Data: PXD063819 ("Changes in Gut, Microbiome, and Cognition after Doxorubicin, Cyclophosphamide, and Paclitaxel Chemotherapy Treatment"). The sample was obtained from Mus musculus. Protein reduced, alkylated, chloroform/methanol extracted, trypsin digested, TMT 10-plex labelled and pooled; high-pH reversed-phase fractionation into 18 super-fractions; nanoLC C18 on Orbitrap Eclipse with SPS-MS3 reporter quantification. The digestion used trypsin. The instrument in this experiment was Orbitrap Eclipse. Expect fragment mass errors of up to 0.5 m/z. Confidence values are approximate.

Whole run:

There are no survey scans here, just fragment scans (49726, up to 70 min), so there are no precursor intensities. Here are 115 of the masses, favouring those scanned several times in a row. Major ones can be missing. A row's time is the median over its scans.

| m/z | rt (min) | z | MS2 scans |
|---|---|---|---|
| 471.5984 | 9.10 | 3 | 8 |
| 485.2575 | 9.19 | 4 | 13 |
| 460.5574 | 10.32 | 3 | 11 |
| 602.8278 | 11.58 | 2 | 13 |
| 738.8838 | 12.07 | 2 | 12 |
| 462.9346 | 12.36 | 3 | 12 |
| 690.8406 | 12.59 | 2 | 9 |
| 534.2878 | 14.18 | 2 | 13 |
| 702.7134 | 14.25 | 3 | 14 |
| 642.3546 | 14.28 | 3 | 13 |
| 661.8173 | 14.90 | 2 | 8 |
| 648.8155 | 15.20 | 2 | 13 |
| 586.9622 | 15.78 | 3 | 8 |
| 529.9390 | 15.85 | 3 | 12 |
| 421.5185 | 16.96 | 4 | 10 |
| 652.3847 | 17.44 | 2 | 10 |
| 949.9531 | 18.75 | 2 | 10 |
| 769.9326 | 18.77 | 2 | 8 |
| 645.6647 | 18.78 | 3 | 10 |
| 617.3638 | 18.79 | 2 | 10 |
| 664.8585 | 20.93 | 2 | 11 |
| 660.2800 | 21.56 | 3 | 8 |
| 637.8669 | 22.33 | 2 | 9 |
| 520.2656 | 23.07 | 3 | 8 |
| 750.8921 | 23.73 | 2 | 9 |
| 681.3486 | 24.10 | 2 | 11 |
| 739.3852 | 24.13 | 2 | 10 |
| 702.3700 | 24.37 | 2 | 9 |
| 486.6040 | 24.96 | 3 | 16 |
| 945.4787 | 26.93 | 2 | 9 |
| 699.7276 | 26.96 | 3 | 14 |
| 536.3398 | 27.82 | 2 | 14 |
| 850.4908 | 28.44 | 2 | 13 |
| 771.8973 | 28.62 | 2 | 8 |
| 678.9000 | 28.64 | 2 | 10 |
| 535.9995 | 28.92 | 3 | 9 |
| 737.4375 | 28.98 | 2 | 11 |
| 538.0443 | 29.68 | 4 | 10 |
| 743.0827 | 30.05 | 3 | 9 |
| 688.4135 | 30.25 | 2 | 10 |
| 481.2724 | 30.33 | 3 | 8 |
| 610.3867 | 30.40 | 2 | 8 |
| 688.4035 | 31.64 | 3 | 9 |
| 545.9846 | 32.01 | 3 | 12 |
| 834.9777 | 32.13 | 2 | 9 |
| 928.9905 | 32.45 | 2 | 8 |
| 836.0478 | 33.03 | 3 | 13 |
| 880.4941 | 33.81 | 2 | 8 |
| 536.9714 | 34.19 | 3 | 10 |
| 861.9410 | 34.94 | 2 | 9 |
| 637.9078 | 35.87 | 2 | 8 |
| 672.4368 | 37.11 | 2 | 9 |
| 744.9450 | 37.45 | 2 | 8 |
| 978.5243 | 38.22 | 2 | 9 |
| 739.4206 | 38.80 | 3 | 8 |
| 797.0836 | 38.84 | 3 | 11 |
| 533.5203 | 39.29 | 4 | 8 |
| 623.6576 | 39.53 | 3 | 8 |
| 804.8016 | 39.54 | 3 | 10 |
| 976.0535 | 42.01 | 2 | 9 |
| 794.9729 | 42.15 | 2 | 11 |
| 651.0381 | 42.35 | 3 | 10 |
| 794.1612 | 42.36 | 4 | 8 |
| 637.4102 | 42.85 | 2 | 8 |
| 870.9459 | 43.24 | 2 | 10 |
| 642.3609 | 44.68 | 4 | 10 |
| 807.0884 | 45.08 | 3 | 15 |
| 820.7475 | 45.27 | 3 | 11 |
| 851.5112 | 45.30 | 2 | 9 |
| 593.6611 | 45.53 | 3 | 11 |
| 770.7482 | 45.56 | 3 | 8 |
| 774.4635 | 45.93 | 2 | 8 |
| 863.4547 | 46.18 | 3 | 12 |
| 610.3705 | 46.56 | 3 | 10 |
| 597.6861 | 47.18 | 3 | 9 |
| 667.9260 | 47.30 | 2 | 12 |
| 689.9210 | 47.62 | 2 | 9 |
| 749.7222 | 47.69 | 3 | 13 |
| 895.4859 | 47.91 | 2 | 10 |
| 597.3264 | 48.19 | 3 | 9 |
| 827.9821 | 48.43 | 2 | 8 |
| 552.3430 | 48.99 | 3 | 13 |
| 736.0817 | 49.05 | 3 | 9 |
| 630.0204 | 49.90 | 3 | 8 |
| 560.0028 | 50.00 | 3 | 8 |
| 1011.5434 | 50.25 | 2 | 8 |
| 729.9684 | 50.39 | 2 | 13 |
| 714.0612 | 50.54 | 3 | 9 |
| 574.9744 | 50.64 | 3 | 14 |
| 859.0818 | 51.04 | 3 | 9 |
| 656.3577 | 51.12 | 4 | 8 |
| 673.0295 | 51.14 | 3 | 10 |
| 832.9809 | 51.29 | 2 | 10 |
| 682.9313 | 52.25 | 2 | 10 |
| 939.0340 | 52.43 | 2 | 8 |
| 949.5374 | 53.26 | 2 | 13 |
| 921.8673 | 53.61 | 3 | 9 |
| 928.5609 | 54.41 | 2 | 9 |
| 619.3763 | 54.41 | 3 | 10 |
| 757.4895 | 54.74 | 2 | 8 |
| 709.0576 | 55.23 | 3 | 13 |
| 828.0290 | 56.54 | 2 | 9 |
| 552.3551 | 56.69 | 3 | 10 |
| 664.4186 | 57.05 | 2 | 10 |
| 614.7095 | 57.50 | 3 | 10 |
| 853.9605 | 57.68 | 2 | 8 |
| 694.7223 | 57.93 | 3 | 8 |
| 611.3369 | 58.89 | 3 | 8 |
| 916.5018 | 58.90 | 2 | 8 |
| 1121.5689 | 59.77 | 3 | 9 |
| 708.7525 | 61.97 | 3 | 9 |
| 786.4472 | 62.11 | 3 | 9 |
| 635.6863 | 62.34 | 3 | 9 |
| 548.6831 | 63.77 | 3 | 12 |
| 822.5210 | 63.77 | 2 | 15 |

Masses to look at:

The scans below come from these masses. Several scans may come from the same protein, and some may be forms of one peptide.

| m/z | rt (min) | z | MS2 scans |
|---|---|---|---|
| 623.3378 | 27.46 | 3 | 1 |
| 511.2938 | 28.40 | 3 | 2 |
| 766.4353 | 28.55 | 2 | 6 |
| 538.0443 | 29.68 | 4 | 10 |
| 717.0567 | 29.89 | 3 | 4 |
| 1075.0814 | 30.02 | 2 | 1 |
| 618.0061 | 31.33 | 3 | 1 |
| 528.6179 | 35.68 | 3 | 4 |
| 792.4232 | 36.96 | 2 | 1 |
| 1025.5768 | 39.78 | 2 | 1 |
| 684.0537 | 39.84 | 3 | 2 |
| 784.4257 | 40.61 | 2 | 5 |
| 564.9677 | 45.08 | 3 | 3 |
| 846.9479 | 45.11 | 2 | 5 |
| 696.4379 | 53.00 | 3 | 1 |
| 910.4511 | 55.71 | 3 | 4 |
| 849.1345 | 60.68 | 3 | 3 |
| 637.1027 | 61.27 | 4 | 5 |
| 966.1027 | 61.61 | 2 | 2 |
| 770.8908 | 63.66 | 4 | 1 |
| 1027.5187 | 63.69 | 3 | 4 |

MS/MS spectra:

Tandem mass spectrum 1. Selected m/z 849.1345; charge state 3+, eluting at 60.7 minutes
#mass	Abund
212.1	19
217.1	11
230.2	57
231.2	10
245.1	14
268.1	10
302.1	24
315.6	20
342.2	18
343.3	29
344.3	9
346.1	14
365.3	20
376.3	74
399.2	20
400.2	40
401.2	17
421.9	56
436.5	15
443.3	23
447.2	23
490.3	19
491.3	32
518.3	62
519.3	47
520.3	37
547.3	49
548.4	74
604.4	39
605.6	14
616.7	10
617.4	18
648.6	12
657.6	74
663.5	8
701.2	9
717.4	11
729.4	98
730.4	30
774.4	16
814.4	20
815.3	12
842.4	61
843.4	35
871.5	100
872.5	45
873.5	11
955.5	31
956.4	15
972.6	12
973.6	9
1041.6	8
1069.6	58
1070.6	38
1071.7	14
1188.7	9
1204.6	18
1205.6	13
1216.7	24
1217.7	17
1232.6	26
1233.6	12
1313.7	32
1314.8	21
Matched peaks:
mz,ion
376.3,y1 +K[TMT6plex]
491.3,y2 +D
604.4,y3 +L
717.4,y4 +I
774.4,y5 +G
871.5,y6 +P
436.5,y6(2+)
972.6,y7 +T
1216.7,y9 +PF
1313.7,y10 +P
657.6,y10(2+)
447.2,b2 +[TMT6plex]-GC[Carbamidomethyl]
518.3,b3 +A
729.4,b5 +PN
365.3,b5(2+)
842.4,b6 +L
955.5,b7 +L
1069.6,b8 +N
1232.6,b9 +Y
616.7,b9(2+)
490.3,a3
814.4,a6
605.6,y3 13C
730.4,b5 13C
843.4,b6 13C
872.5,y6 13C
956.4,b7 13C
973.6,y7 13C
1070.6,b8 13C
1217.7,y9 13C
1233.6,b9 13C
1314.8,y10 13C
Top hit: [TMT6plex]-GC[Carbamidomethyl]APNLLNYPPFTPGILDK[TMT6plex] (99%)

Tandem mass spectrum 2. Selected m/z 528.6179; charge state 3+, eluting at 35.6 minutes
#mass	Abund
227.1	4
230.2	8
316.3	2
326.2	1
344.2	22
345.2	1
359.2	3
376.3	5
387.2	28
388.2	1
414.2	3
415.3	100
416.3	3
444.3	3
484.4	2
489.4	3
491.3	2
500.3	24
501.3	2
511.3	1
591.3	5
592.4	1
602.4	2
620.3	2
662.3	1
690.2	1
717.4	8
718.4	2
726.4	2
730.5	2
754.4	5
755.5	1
Matched peaks:
mz,ion
376.3,y1 +K[TMT6plex]
491.3,y2 +D
717.4,y4 +PE
415.3,y5(2+) +L
444.3,b2 +[TMT6plex]-VD
591.3,b3 +M[Oxidation]
754.4,b4 +Y
602.4,y3-18
592.4,b3 13C
718.4,y4 13C
755.5,b4 13C
Top hit: [TMT6plex]-VDM[Oxidation]YLPEDK[TMT6plex] (99%)

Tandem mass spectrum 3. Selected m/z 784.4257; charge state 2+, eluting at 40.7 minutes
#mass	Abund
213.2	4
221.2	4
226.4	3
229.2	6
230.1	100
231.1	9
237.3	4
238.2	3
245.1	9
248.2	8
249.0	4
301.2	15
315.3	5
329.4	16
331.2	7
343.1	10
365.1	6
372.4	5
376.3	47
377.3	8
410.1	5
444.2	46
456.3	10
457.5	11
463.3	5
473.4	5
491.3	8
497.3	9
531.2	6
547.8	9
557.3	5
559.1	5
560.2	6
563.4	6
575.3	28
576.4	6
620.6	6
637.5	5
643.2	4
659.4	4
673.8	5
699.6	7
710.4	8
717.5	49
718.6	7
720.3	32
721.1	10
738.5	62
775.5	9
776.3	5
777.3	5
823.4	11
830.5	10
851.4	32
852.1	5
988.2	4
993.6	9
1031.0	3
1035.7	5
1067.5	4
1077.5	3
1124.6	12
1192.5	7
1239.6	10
Relative to scan 2, the neutral mass is about 16.00 Da lighter. The peaks in common include that scan's b2, y1, y2 and y4. Shifted by that mass: scan 2's b3 to 575.3, b4 to 738.5.
Matched peaks:
mz,ion
376.3,y1 +K[TMT6plex]
491.3,y2 +D
717.5,y4 +PE
830.5,y5 +L
993.6,y6 +Y
497.3,y6(2+)
1124.6,y7 +M
1239.6,y8 +D
329.4,b1 +[TMT6plex]-V
444.2,b2 +D
575.3,b3 +M
738.5,b4 +Y
851.4,b5 +L
1077.5,b7 +PE
1192.5,b8 +D
473.4,y2-18
557.3,b3-18
720.3,b4-18
301.2,a1
710.4,a4
823.4,a5
775.5,parent-18(2+)
377.3,y1 13C
576.4,b3 13C
718.6,y4 13C
721.1,b4-18 13C
Top hit: [TMT6plex]-VDMYLPEDK[TMT6plex] (99%)

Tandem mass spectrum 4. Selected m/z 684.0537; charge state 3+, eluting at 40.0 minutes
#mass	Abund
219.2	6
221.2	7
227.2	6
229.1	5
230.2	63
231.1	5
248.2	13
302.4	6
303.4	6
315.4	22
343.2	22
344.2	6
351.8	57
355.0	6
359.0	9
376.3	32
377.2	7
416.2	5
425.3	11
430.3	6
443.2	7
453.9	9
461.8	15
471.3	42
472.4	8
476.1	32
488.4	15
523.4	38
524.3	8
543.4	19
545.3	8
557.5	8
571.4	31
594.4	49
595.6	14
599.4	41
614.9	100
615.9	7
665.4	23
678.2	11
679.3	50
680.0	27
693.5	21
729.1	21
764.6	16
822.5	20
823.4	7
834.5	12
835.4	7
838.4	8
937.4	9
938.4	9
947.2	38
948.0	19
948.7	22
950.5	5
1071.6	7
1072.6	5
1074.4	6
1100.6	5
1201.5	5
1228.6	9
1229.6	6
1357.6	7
Matched peaks:
mz,ion
376.3,y1 +K[TMT6plex]
523.4,y2 +F
594.4,y3 +A
693.5,y4 +V
822.5,y5 +E
937.4,y6 +D
1100.6,y7 +Y
1201.5,y8 +T
351.8,b2(2+) +[TMT6plex]-K[TMT6plex]D
425.3,b3(2+) +F
950.5,b4 +T
476.1,b4(2+)
557.5,b5(2+) +Y
1228.6,b6 +D
614.9,b6(2+)
1357.6,b7 +E
679.3,b7(2+)
729.1,b8(2+) +V
764.6,b9(2+) +A
678.2,parent-18(3+)
377.2,y1 13C
524.3,y2 13C
595.6,y3 13C
823.4,y5 13C
1229.6,b6 13C
Top hit: [TMT6plex]-K[TMT6plex]DFTYDEVAFK[TMT6plex] (99%)

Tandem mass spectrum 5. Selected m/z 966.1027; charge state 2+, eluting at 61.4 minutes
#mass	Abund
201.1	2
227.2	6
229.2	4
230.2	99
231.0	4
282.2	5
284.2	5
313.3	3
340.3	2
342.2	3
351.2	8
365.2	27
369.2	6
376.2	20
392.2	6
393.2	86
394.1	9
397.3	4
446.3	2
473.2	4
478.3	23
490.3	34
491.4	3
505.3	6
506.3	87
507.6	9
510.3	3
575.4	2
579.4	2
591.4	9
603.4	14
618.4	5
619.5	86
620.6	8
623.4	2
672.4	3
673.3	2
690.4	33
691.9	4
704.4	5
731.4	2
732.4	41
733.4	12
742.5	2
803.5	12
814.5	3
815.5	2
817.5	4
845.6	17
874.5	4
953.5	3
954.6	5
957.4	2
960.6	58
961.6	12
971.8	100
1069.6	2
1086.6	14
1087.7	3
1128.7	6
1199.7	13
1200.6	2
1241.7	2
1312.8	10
Matched peaks:
mz,ion
376.2,y1 +K[TMT6plex]
490.3,y2 +N
603.4,y3 +I
690.4,y4 +S
803.5,y5 +I
874.5,y6 +A
971.8,y7 +P
1086.6,y8 +D
1199.7,y9 +L
1312.8,y10 +I
393.2,b1 +[TMT6plex]-Y
506.3,b2 +I
619.5,b3 +I
732.4,b4 +I
845.6,b5 +L
960.6,b6 +D
1128.7,b8 +PA
1241.7,b9 +I
473.2,y2-17
672.4,y4-18
953.5,y7-18
954.6,y7-17
1069.6,y8-17
365.2,a1
478.3,a2
591.4,a3
817.5,a5
394.1,b1 13C
491.4,y2 13C
620.6,b3 13C
733.4,b4 13C
961.6,b6 13C
1087.7,y8 13C
1200.6,y9 13C
Top hit: [TMT6plex]-YIIILDPAISINK[TMT6plex] (99%)

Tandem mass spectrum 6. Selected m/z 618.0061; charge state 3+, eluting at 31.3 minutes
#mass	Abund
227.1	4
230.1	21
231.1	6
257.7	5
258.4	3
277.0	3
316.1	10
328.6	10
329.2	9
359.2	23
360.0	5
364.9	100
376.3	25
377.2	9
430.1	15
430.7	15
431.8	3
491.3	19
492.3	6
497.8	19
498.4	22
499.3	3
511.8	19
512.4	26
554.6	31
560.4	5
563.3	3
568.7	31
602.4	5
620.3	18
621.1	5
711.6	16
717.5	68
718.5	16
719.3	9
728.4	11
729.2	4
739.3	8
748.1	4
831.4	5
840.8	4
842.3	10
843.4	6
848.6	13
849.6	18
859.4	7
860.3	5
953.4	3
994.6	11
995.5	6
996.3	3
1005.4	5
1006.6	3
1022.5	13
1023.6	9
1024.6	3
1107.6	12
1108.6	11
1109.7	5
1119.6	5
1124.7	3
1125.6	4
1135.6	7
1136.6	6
Against scan 3, the neutral mass is about 284.16 Da heavier. The peaks in common include that scan's y1, y2, y4 and y7. Shifted by that mass: scan 3's b2 to 728.4 (b4 here), b3 to 859.4 (b5 here), b4 to 1022.5 (b6 here), b5 to 1135.6 (b7 here).
Matched peaks:
mz,ion
376.3,y1 +K[TMT6plex]
491.3,y2 +D
620.3,y3 +E
717.5,y4 +P
1124.7,y7 +MYL
748.1,y10(2+) +RVD
257.7,b2(2+) +[TMT6plex]-QR
728.4,b4 +VD
364.9,b4(2+)
859.4,b5 +M
430.1,b5(2+)
1022.5,b6 +Y
511.8,b6(2+)
1135.6,b7 +L
568.7,b7(2+)
602.4,y3-18
359.2,y1-17 or y4(2+)
1107.6,y7-17 or a7
377.2,y1 13C
492.3,y2 13C
718.5,y4 13C
729.2,b4 13C
1023.6,b6 13C
1136.6,b7 13C
Top hit: [TMT6plex]-QRVDMYLPEDK[TMT6plex] (99%)

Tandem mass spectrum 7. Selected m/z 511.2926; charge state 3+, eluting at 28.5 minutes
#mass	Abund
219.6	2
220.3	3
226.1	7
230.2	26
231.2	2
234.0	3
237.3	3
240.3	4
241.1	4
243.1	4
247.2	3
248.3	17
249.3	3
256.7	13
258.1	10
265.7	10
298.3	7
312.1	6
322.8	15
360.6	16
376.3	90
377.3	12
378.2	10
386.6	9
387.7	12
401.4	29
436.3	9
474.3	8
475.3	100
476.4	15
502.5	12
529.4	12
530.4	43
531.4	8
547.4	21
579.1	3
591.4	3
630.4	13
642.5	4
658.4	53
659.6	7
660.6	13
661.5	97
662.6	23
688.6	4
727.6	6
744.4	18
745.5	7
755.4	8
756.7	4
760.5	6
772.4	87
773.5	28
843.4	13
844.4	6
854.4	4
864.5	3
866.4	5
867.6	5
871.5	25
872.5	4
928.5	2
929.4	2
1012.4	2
Matched peaks:
mz,ion
376.3,y1 +K[TMT6plex]
475.3,y2 +V
661.5,y3 +W
760.5,y4 +V
401.4,b2 +[TMT6plex]-GN
530.4,b3 +E
265.7,b3(2+)
658.4,b4 +Q
772.4,b5 +N
386.6,b5(2+)
871.5,b6 +V
436.3,b6(2+)
529.4,b7(2+) +W
755.4,b5-17
377.3,y1 13C
476.4,y2 13C
531.4,b3 13C
659.6,b4 13C
662.6,y3 13C
773.5,b5 13C
872.5,b6 13C
Top hit: [TMT6plex]-GNEQNVWVK[TMT6plex] (99%)

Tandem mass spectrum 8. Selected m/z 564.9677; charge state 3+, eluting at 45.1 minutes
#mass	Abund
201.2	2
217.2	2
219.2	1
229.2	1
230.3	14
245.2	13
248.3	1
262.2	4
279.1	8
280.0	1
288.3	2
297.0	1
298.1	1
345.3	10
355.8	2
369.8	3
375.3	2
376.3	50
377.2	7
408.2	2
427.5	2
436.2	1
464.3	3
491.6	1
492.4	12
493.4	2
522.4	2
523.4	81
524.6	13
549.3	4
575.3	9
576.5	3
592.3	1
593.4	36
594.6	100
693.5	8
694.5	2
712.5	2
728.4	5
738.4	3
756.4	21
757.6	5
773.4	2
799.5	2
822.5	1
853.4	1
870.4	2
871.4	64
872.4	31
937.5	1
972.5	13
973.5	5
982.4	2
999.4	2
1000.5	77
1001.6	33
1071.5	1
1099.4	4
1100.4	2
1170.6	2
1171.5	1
Relative to scan 4, this peptide measures about 357.26 Da lighter. The peaks in common include that scan's y1, y2, y3, y4 and y6. Moved by the same mass: that scan's b4 to 593.4 (b3 here), b6 to 871.4 (b5 here), b7 to 1000.5 (b6 here).
Matched peaks:
mz,ion
376.3,y1 +K[TMT6plex]
523.4,y2 +F
262.2,y2(2+)
594.6,y3 +A
693.5,y4 +V
937.5,y6 +DE
345.3,b1 +[TMT6plex]-D
593.4,b3 +FT
756.4,b4 +Y
871.4,b5 +D
1000.5,b6 +E
1170.6,b8 +VA
575.3,b3-18
738.4,b4-18
427.5,b5-18(2+)
464.3,a2
728.4,a4
972.5,a6
377.2,y1 13C
524.6,y2 13C
694.5,y4 13C
757.6,b4 13C
872.4,b5 13C
1001.6,b6 13C
1171.5,b8 13C
Top hit: [TMT6plex]-DFTYDEVAFK[TMT6plex] (99%)

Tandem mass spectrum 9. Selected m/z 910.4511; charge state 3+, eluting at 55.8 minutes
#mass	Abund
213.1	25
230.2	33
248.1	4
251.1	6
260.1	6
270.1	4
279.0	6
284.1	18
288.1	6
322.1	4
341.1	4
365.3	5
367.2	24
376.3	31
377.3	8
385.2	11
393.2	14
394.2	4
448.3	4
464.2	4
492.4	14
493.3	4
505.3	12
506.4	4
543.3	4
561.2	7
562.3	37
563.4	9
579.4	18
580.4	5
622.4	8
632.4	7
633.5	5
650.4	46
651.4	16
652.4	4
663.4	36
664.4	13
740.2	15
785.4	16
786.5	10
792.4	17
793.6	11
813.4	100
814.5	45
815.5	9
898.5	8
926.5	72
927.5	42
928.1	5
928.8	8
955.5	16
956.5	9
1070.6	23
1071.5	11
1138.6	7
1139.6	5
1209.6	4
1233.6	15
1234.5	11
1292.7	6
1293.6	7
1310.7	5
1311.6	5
Matched peaks:
mz,ion
376.3,y1 +K[TMT6plex]
505.3,y2 +E
562.3,y3 +G
663.4,y4 +T
792.4,y5 +E
955.5,y6 +Y
1070.6,y7 +D
1233.6,y8 +Y
393.2,b1 +[TMT6plex]-Y
492.4,b2 +V
579.4,b3 +S
650.4,b4 +A
813.4,b5 +Y
926.5,b6 +I
1138.6,b8 +PD
1209.6,b9 +A
1310.7,b10 +T
632.4,b4-18
1292.7,b10-18
365.3,a1
622.4,a4
785.4,a5
898.5,a6
377.3,y1 13C
394.2,b1 13C
493.3,b2 13C
506.4,y2 13C
563.4,y3 13C
580.4,b3 13C
651.4,b4 13C
664.4,y4 13C
793.6,y5 13C
814.5,b5 13C
927.5,b6 13C
956.5,y6 13C
1071.5,y7 13C
1139.6,b8 13C
1234.5,y8 13C
1311.6,b10 13C
Top hit: [TMT6plex]-YVSAYIPDATWYDYETGEK[TMT6plex] (99%)

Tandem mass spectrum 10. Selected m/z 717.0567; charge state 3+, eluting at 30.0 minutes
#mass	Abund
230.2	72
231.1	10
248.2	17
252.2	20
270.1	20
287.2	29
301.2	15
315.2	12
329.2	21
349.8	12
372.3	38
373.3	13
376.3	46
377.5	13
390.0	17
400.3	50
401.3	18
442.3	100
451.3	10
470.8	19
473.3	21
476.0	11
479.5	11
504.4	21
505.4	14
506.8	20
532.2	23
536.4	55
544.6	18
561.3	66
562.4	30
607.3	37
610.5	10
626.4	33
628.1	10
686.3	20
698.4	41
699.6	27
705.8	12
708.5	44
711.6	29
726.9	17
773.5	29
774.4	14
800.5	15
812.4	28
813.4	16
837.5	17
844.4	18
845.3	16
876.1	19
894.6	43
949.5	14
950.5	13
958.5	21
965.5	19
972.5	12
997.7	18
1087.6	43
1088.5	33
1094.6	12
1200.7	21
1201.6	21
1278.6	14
Matched peaks:
mz,ion
376.3,y1 +K[TMT6plex]
504.4,y2 +Q
561.3,y3 +G
698.4,y4 +H
349.8,y4(2+)
812.4,y5 +N
949.5,y6 +H
532.2,y7(2+) +L
287.2,b1 +[TMT6plex]-G
400.3,b2 +L
626.4,b4 +PE
773.5,b5 +F
844.4,b6 +A
972.5,b7 +Q
1087.6,b8 +D
544.6,b8(2+)
1200.7,b9 +L
726.9,b11(2+) +HN
372.3,a2
377.5,y1 13C
401.3,b2 13C
562.4,y3 13C
774.4,b5 13C
813.4,y5 13C
1088.5,b8 13C
Top hit: [TMT6plex]-GLPEFAQDLHNHGQK[TMT6plex] (99%)

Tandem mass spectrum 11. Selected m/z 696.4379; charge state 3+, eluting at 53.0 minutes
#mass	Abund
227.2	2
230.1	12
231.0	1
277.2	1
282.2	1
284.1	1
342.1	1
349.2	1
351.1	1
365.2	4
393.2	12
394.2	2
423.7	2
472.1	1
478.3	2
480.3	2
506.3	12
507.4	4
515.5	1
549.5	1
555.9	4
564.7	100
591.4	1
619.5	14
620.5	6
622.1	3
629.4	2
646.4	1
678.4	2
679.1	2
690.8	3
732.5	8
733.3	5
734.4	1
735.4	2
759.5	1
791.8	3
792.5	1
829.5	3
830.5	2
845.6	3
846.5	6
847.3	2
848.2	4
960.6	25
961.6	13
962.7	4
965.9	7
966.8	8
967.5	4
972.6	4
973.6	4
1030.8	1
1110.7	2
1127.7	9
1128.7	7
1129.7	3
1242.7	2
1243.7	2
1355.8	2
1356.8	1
Relative to scan 5, this peptide measures about 156.10 Da heavier. Shared peaks include scan 5's b1, b2, b3, b4, b5, b6 and b8. Moved by the same mass: that scan's y4 to 846.5 (y5 here), y7 to 1127.7 (y8 here).
Matched peaks:
mz,ion
846.5,y5
1127.7,y8 +PAI
622.1,y9(2+) +D
735.4,y11(2+) +IL
791.8,y12(2+) +I
848.2,y13(2+) +I
393.2,b1 +[TMT6plex]-Y
506.3,b2 +I
619.5,b3 +I
732.5,b4 +I
845.6,b5 +L
960.6,b6 +D
1128.7,b8 +PA
629.4,y3-17
829.5,y5-17
365.2,a1
478.3,a2
564.7,y8(2+) or b8(2+)
690.8,parent-18(3+)
394.2,b1 13C
507.4,b2 13C
620.5,b3 13C
733.3,b4 13C
830.5,y5-17 13C
961.6,b6 13C
1129.7,b8 13C
Top hit: [TMT6plex]-YIIILDPAISINK[TMT6plex]R (99%)

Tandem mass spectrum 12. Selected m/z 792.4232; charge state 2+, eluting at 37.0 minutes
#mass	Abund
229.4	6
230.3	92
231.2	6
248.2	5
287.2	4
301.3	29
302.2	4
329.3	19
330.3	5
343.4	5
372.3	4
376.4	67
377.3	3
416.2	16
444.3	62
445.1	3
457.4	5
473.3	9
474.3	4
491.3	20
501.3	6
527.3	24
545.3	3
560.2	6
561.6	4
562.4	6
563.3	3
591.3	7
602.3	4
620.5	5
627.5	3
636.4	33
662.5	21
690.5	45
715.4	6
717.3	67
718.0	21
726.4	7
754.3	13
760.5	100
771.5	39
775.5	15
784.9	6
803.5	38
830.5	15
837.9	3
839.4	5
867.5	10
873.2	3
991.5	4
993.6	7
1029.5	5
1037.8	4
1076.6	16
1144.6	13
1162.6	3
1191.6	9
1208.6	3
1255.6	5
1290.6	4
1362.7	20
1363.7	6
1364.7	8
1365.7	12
Same neutral mass as scan 2, in a different charge state. Recurring here: that scan's b2, b3, b4, y1, y2 and y4.
Matched peaks:
mz,ion
376.4,y1 +K[TMT6plex]
491.3,y2 +D
620.5,y3 +E
717.3,y4 +P
830.5,y5 +L
993.6,y6 +Y
1255.6,y8 +DM[Oxidation]
329.3,b1 +[TMT6plex]-V
444.3,b2 +D
591.3,b3 +M[Oxidation]
754.3,b4 +Y
867.5,b5 +L
1208.6,b8 +PED
473.3,y2-18
602.3,y3-18
1191.6,b8-17
301.3,a1
726.4,a4
416.2,a2 or y5(2+)
377.3,y1 13C
445.1,b2 13C
Top hit: [TMT6plex]-VDM[Oxidation]YLPEDK[TMT6plex] (99%)

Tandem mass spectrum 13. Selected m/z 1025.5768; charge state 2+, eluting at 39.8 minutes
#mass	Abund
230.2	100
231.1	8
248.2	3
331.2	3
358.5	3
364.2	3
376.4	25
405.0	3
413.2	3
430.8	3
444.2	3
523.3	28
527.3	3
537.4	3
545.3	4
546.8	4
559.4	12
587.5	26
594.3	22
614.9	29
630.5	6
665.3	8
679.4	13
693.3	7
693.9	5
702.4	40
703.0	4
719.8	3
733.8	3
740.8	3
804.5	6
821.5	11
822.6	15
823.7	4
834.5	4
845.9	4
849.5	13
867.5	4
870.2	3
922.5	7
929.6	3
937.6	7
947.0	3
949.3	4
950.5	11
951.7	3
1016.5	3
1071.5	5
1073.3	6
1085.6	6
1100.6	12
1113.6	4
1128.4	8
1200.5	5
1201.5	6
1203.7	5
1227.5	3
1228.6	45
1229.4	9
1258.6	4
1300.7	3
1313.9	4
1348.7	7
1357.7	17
Same neutral mass as scan 4, at another charge and at about the same time. Recurring here: that scan's b7(2+), y1, y2, y3, y4, y5, y6 and y7.
Matched peaks:
mz,ion
376.4,y1 +K[TMT6plex]
523.3,y2 +F
594.3,y3 +A
693.3,y4 +V
822.6,y5 +E
937.6,y6 +D
1100.6,y7 +Y
1348.7,y9 +FT
587.5,b1 +[TMT6plex]-K[TMT6plex]
702.4,b2 +D
849.5,b3 +F
950.5,b4 +T
1113.6,b5 +Y
1228.6,b6 +D
614.9,b6(2+)
1357.7,b7 +E
679.4,b7(2+)
804.5,y5-18
559.4,a1
821.5,a3
922.5,a4
1085.6,a5
823.7,y5 13C
951.7,b4 13C
1229.4,b6 13C
Top hit: [TMT6plex]-K[TMT6plex]DFTYDEVAFK[TMT6plex] (99%)

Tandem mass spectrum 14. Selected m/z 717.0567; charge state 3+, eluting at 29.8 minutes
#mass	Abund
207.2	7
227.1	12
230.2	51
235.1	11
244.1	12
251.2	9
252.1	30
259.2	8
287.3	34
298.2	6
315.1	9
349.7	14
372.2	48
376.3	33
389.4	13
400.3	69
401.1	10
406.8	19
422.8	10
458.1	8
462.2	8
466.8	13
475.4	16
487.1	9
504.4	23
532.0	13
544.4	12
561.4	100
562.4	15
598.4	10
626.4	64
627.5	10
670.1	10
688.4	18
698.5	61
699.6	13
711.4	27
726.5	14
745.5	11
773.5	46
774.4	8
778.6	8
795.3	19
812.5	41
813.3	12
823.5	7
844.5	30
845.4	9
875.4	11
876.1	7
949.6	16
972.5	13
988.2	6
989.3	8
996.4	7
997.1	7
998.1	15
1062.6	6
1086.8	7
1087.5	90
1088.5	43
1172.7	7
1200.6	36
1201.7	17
Same precursor as scan 10 and at about the same time. The peaks in common include scan 10's y1, y2, y3, y4, y4(2+), y5, y6 and y7(2+).
Matched peaks:
mz,ion
376.3,y1 +K[TMT6plex]
504.4,y2 +Q
561.4,y3 +G
698.5,y4 +H
349.7,y4(2+)
812.5,y5 +N
406.8,y5(2+)
949.6,y6 +H
475.4,y6(2+)
1062.6,y7 +L
532.0,y7(2+)
875.4,y13(2+)
287.3,b1 +[TMT6plex]-G
400.3,b2 +L
626.4,b4 +PE
773.5,b5 +F
844.5,b6 +A
972.5,b7 +Q
487.1,b7(2+)
1087.5,b8 +D
1200.6,b9 +L
726.5,b11(2+) +HN
823.5,b13(2+) +HG
259.2,a1
372.2,a2
598.4,a4
745.5,a5
1172.7,a9
544.4,b8(2+) or y3-17
711.4,parent-18(3+)
401.1,b2 13C
562.4,y3 13C
627.5,b4 13C
699.6,y4 13C
774.4,b5 13C
813.3,y5 13C
845.4,b6 13C
1088.5,b8 13C
1201.7,b9 13C
Top hit: [TMT6plex]-GLPEFAQDLHNHGQK[TMT6plex] (99%)

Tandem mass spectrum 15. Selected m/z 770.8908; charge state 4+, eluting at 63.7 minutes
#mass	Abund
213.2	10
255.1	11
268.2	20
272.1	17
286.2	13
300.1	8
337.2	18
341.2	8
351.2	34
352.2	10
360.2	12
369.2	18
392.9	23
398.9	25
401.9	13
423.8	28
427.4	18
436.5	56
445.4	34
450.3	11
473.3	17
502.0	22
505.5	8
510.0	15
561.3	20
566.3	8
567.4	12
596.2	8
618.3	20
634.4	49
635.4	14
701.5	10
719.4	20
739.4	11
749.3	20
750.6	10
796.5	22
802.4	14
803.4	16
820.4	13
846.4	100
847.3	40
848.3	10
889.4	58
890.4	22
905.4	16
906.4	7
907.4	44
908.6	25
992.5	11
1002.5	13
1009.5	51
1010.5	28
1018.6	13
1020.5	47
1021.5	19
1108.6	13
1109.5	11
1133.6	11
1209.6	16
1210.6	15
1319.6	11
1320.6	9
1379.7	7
Matched peaks:
mz,ion
272.1,y2 +PR
634.4,y5 +FTN
749.3,y6 +D
846.4,y7 +P
423.8,y7(2+)
1009.5,y8 +Y
505.5,y8(2+)
1108.6,y9 +V
1209.6,y10 +T
1379.7,y12 +GL
561.3,b3 +[TMT6plex]-ESD
618.3,b4 +G
719.4,b5 +T
820.4,b6 +T
907.4,b7 +S
1020.5,b8 +L
1133.6,b9 +I
1319.6,b11 +GE
369.2,y3-17
802.4,b6-18
889.4,b7-18
1002.5,b8-18
992.5,y8-17 or a8
635.4,y5 13C
847.3,y7 13C
890.4,b7-18 13C
1010.5,y8 13C
1021.5,b8 13C
1109.5,y9 13C
1210.6,y10 13C
1320.6,b11 13C
Top hit: [TMT6plex]-ESDGTTSLIGEVWPGLTVYPDFTNPR (99%)

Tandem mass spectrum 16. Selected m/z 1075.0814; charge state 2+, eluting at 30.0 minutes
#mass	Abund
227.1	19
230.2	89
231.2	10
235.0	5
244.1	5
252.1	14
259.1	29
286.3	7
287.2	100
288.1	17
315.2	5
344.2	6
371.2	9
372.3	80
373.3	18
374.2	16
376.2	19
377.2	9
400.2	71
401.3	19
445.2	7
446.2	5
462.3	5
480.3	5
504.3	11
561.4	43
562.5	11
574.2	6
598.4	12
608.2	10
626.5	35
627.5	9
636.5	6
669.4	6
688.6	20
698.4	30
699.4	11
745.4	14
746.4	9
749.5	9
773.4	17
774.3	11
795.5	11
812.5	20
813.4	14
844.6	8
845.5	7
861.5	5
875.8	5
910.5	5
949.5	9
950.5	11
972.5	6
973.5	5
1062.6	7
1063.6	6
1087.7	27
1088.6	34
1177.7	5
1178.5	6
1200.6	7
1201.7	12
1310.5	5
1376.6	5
The same neutral mass as scan 10, at another charge and at about the same time. Recurring here: scan 10's b8, b9, y1, y2, y3, y4, y5 and y6.
Matched peaks:
mz,ion
376.2,y1 +K[TMT6plex]
504.3,y2 +Q
561.4,y3 +G
698.4,y4 +H
812.5,y5 +N
949.5,y6 +H
1062.6,y7 +L
1177.7,y8 +D
1376.6,y10 +AQ
287.2,b1 +[TMT6plex]-G
400.2,b2 +L
626.5,b4 +PE
773.4,b5 +F
844.6,b6 +A
972.5,b7 +Q
1087.7,b8 +D
1200.6,b9 +L
669.4,b10(2+) +H
795.5,y5-17
480.3,b3-17
608.2,b4-18
259.1,a1
372.3,a2
598.4,a4
745.4,a5
401.3,b2 13C
562.5,y3 13C
627.5,b4 13C
699.4,y4 13C
Top hit: [TMT6plex]-GLPEFAQDLHNHGQK[TMT6plex] (99%)

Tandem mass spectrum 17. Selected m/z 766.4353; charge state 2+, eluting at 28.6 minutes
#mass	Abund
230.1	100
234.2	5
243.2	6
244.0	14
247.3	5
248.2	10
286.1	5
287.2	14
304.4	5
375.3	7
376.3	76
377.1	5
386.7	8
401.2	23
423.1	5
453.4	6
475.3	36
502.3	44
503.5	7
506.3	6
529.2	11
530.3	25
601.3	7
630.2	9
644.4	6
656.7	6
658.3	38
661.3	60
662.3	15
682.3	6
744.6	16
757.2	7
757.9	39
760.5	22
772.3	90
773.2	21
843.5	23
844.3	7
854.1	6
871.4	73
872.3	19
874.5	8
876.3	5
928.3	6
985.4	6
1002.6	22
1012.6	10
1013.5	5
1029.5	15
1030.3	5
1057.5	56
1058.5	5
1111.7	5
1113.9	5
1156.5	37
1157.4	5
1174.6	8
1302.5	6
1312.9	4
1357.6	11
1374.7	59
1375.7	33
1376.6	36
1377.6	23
The same neutral mass as scan 7, in a different charge state and at about the same time. Recurring here: that scan's b3, b4, b5, b6, y1, y2, y3 and y4.
Matched peaks:
mz,ion
376.3,y1 +K[TMT6plex]
475.3,y2 +V
661.3,y3 +W
760.5,y4 +V
874.5,y5 +N
1002.6,y6 +Q
287.2,b1 +[TMT6plex]-G
401.2,b2 +N
530.3,b3 +E
658.3,b4 +Q
772.3,b5 +N
871.4,b6 +V
1057.5,b7 +W
1156.5,b8 +V
644.4,y3-17
502.3,a3
1029.5,a7
662.3,y3 13C
773.2,b5 13C
872.3,b6 13C
1058.5,b7 13C
1157.4,b8 13C
Top hit: [TMT6plex]-GNEQNVWVK[TMT6plex] (99%)

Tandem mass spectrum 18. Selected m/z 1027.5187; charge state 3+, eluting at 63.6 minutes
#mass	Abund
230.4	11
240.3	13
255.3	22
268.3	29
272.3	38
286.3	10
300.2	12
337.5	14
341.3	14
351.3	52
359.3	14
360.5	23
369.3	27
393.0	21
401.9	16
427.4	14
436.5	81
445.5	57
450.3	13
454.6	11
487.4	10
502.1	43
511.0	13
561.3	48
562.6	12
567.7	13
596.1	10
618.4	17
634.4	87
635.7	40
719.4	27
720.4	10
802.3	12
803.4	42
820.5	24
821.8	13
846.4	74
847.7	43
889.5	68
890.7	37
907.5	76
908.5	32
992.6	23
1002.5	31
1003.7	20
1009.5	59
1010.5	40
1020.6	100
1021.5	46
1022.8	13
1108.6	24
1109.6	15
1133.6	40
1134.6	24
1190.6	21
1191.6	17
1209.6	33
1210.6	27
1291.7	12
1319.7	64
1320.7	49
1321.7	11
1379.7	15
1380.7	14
Same neutral mass as scan 15, at another charge and at about the same time. Shared peaks include that scan's b11, y2, y5, y7, y8, y9, y10 and y12.
Matched peaks:
mz,ion
272.3,y2 +PR
487.4,y4 +TN
634.4,y5 +F
846.4,y7 +PD
1009.5,y8 +Y
1108.6,y9 +V
1209.6,y10 +T
1379.7,y12 +GL
359.3,b1 +[TMT6plex]-E
561.3,b3 +SD
618.4,b4 +G
719.4,b5 +T
820.5,b6 +T
907.5,b7 +S
1020.6,b8 +L
511.0,b8(2+)
1133.6,b9 +I
1190.6,b10 +G
1319.7,b11 +E
255.3,y2-17
369.3,y3-17
889.5,b7-18
1291.7,a11
992.6,a8 or y8-17
720.4,b5 13C
908.5,b7 13C
1010.5,y8 13C
1021.5,b8 13C
1109.6,y9 13C
1134.6,b9 13C
1210.6,y10 13C
1320.7,b11 13C
1380.7,y12 13C
Top hit: [TMT6plex]-ESDGTTSLIGEVWPGLTVYPDFTNPR (99%)

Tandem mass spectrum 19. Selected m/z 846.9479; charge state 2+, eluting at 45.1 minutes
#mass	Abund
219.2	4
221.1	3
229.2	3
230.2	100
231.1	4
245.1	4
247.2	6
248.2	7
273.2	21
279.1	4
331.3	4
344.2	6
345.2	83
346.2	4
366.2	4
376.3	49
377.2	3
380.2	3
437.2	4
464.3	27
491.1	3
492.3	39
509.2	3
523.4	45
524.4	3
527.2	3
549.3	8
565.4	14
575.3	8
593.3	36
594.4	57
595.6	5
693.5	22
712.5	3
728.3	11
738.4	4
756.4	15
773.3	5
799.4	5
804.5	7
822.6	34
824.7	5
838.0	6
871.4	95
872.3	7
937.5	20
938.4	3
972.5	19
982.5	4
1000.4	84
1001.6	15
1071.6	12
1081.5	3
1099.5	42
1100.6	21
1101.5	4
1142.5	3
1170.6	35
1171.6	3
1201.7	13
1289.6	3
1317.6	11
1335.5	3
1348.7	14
Same neutral mass as scan 8, in a different charge state and at about the same time. Shared peaks include scan 8's b5, b6, b8, y1, y2, y3, y4 and y6.
Matched peaks:
mz,ion
376.3,y1 +K[TMT6plex]
523.4,y2 +F
594.4,y3 +A
693.5,y4 +V
822.6,y5 +E
937.5,y6 +D
1100.6,y7 +Y
1201.7,y8 +T
1348.7,y9 +F
345.2,b1 +[TMT6plex]-D
492.3,b2 +F
593.3,b3 +T
756.4,b4 +Y
871.4,b5 +D
1000.4,b6 +E
1099.5,b7 +V
1170.6,b8 +A
1317.6,b9 +F
804.5,y5-18
575.3,b3-18
738.4,b4-18
982.5,b6-18
1081.5,b7-18
464.3,a2
565.4,a3
728.3,a4
972.5,a6
1071.6,a7
1289.6,a9
838.0,parent-18(2+)
377.2,y1 13C
524.4,y2 13C
595.6,y3 13C
872.3,b5 13C
938.4,y6 13C
1101.5,y7 13C
1171.6,b8 13C
Top hit: [TMT6plex]-DFTYDEVAFK[TMT6plex] (99%)

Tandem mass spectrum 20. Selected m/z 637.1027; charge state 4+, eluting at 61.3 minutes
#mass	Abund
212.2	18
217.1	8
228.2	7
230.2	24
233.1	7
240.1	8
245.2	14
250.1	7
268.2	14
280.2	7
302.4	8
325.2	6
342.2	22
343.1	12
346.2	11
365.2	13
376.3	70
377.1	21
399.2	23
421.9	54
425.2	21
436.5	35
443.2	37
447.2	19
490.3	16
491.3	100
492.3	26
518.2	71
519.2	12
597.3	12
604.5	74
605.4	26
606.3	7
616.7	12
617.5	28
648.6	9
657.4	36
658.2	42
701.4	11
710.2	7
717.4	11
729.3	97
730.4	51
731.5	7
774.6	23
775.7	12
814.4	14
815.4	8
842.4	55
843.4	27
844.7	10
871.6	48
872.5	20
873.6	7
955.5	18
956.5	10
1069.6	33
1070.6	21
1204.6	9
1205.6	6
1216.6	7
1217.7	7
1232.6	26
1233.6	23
Same neutral mass as scan 1, in a different charge state. The peaks in common include scan 1's y2, y3, y4, y5, y6, y6(2+), y9 and y10(2+).
Matched peaks:
mz,ion
376.3,y1 +K[TMT6plex]
491.3,y2 +D
604.5,y3 +L
717.4,y4 +I
774.6,y5 +G
871.6,y6 +P
436.5,y6(2+)
1216.6,y9 +PFT
657.4,y10(2+) +P
447.2,b2 +[TMT6plex]-GC[Carbamidomethyl]
518.2,b3 +A
729.3,b5 +PN
365.2,b5(2+)
842.4,b6 +L
421.9,b6(2+)
955.5,b7 +L
1069.6,b8 +N
1232.6,b9 +Y
616.7,b9(2+)
648.6,y10-18(2+)
597.3,b4-18
490.3,a3
701.4,a5
814.4,a6
377.1,y1 13C
492.3,y2 13C
519.2,b3 13C
605.4,y3 13C
730.4,b5 13C
775.7,y5 13C
843.4,b6 13C
872.5,y6 13C
956.5,b7 13C
1070.6,b8 13C
1233.6,b9 13C
Top hit: [TMT6plex]-GC[Carbamidomethyl]APNLLNYPPFTPGILDK[TMT6plex] (99%)

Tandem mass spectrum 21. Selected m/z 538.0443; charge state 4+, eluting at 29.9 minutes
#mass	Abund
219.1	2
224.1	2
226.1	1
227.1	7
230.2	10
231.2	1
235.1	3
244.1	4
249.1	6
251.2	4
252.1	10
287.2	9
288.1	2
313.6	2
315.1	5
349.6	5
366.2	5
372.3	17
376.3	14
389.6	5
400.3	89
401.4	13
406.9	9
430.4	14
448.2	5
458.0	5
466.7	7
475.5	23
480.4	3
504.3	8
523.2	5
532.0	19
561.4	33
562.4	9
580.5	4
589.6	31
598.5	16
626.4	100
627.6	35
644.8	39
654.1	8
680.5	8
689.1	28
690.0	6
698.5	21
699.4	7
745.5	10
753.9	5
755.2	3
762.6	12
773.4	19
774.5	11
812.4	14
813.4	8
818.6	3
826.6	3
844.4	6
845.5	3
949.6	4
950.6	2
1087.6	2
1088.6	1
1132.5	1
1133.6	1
Same neutral mass as scan 16, at another charge and at about the same time. The peaks in common include scan 16's b6, b8, y1, y2, y3, y4, y5 and y6.
Matched peaks:
mz,ion
376.3,y1 +K[TMT6plex]
504.3,y2 +Q
561.4,y3 +G
698.5,y4 +H
812.4,y5 +N
406.9,y5(2+)
949.6,y6 +H
475.5,y6(2+)
532.0,y7(2+) +L
589.6,y8(2+) +D
689.1,y10(2+) +AQ
762.6,y11(2+) +F
287.2,b1 +[TMT6plex]-G
400.3,b2 +L
626.4,b4 +PE
773.4,b5 +F
844.4,b6 +A
1087.6,b8 +QD
372.3,a2
598.5,a4
745.5,a5
401.4,b2 13C
562.4,y3 13C
699.4,y4 13C
774.5,b5 13C
813.4,y5 13C
845.5,b6 13C
950.6,y6 13C
1088.6,b8 13C
Top hit: [TMT6plex]-GLPEFAQDLHNHGQK[TMT6plex] (99%)

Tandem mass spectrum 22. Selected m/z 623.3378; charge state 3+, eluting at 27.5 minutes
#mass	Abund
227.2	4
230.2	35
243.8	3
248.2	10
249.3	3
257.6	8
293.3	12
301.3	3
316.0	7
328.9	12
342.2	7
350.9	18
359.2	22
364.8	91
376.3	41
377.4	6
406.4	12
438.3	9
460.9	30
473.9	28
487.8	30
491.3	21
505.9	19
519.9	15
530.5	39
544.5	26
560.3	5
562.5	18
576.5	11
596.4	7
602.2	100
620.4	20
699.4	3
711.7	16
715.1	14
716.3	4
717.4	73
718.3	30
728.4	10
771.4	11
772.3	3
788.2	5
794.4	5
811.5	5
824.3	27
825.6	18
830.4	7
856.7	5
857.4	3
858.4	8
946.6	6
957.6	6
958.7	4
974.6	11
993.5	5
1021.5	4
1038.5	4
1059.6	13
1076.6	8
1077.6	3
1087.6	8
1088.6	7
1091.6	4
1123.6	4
Against scan 6, the neutral mass is about 16.00 Da heavier. Recurring here: scan 6's b2(2+), b4, b4(2+), y1, y2, y3 and y4. Shifted by that mass, divided by the ion's charge: that scan's b5(2+) to 438.3, b6 to 1038.5, b6(2+) to 519.9, b7(2+) to 576.5.
Matched peaks:
mz,ion
376.3,y1 +K[TMT6plex]
491.3,y2 +D
620.4,y3 +E
717.4,y4 +P
830.4,y5 +L
993.5,y6 +Y
257.6,b2(2+) +[TMT6plex]-QR
728.4,b4 +VD
364.8,b4(2+)
438.3,b5(2+) +M[Oxidation]
1038.5,b6 +Y
519.9,b6(2+)
576.5,b7(2+) +L
699.4,y4-18
596.4,b3-17
857.4,b5-18
1021.5,b6-17
359.2,y4(2+) or y1-17
377.4,y1 13C
718.3,y4 13C
Top hit: [TMT6plex]-QRVDM[Oxidation]YLPEDK[TMT6plex] (99%)

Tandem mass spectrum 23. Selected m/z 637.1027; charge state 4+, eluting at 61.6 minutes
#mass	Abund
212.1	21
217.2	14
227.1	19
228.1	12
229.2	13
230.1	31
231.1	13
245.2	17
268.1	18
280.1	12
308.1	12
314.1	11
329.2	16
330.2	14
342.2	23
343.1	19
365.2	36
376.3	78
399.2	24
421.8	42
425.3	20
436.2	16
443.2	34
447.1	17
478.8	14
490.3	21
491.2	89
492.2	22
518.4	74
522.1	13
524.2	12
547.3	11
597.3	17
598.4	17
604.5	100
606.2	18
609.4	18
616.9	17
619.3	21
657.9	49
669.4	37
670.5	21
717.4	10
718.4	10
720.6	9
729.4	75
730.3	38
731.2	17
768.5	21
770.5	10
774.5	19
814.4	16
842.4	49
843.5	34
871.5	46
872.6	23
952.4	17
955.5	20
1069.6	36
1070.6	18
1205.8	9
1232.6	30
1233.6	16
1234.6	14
The same precursor as scan 20 and at about the same time. Shared peaks include scan 20's b9, b9(2+), y1, y2, y3, y4, y5 and y6.
Matched peaks:
mz,ion
376.3,y1 +K[TMT6plex]
491.2,y2 +D
604.5,y3 +L
717.4,y4 +I
774.5,y5 +G
871.5,y6 +P
518.4,b3 +[TMT6plex]-GC[Carbamidomethyl]A
729.4,b5 +PN
365.2,b5(2+)
842.4,b6 +L
955.5,b7 +L
1069.6,b8 +N
1232.6,b9 +Y
616.9,b9(2+)
597.3,b4-18
490.3,a3
814.4,a6
492.2,y2 13C
730.3,b5 13C
843.5,b6 13C
872.6,y6 13C
1070.6,b8 13C
1233.6,b9 13C
Top hit: [TMT6plex]-GC[Carbamidomethyl]APNLLNYPPFTPGILDK[TMT6plex] (99%)

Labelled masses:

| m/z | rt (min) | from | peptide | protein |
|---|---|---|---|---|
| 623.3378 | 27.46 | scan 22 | [TMT6plex]-QRVDM[Oxidation]YLPEDK[TMT6plex] | Sis |
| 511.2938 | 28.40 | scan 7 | [TMT6plex]-GNEQNVWVK[TMT6plex] | Sis |
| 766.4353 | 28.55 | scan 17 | [TMT6plex]-GNEQNVWVK[TMT6plex] | Sis |
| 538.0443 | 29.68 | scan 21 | [TMT6plex]-GLPEFAQDLHNHGQK[TMT6plex] | Sis |
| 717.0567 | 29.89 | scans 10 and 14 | [TMT6plex]-GLPEFAQDLHNHGQK[TMT6plex] | Sis |
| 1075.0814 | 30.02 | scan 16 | [TMT6plex]-GLPEFAQDLHNHGQK[TMT6plex] | Sis |
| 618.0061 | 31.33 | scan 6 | [TMT6plex]-QRVDMYLPEDK[TMT6plex] | Sis |
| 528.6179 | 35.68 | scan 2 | [TMT6plex]-VDM[Oxidation]YLPEDK[TMT6plex] | Sis |
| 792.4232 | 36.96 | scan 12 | [TMT6plex]-VDM[Oxidation]YLPEDK[TMT6plex] | Sis |
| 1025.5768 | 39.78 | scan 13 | [TMT6plex]-K[TMT6plex]DFTYDEVAFK[TMT6plex] | Sis |
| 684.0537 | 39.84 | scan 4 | [TMT6plex]-K[TMT6plex]DFTYDEVAFK[TMT6plex] | Sis |
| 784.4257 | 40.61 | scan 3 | [TMT6plex]-VDMYLPEDK[TMT6plex] | Sis |
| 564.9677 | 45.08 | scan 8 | [TMT6plex]-DFTYDEVAFK[TMT6plex] | Sis |
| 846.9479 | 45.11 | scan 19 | [TMT6plex]-DFTYDEVAFK[TMT6plex] | Sis |
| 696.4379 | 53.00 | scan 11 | [TMT6plex]-YIIILDPAISINK[TMT6plex]R | Sis |
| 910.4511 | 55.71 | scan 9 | [TMT6plex]-YVSAYIPDATWYDYETGEK[TMT6plex] | Sis |
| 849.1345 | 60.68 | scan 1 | [TMT6plex]-GC[Carbamidomethyl]APNLLNYPPFTPGILDK[TMT6plex] | Sis |
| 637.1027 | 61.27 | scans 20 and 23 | [TMT6plex]-GC[Carbamidomethyl]APNLLNYPPFTPGILDK[TMT6plex] | Sis |
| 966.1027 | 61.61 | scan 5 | [TMT6plex]-YIIILDPAISINK[TMT6plex] | Sis |
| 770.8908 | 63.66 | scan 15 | [TMT6plex]-ESDGTTSLIGEVWPGLTVYPDFTNPR | Sis |
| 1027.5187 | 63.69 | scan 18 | [TMT6plex]-ESDGTTSLIGEVWPGLTVYPDFTNPR | Sis |

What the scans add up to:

- Scans 1, 2, 3, 4, 5, 6, 7, 8, 9, 10, 11, 12, 13, 14, 15, 16, 17, 18, 19, 20, 21, 22 and 23: 11 peptides of Sucrase-isomaltase, intestinal (Sis, F8VQM5). These scans cover residues 386-425, 437-471, 509-527, 742-760 and 766-776 of its 1818 residues.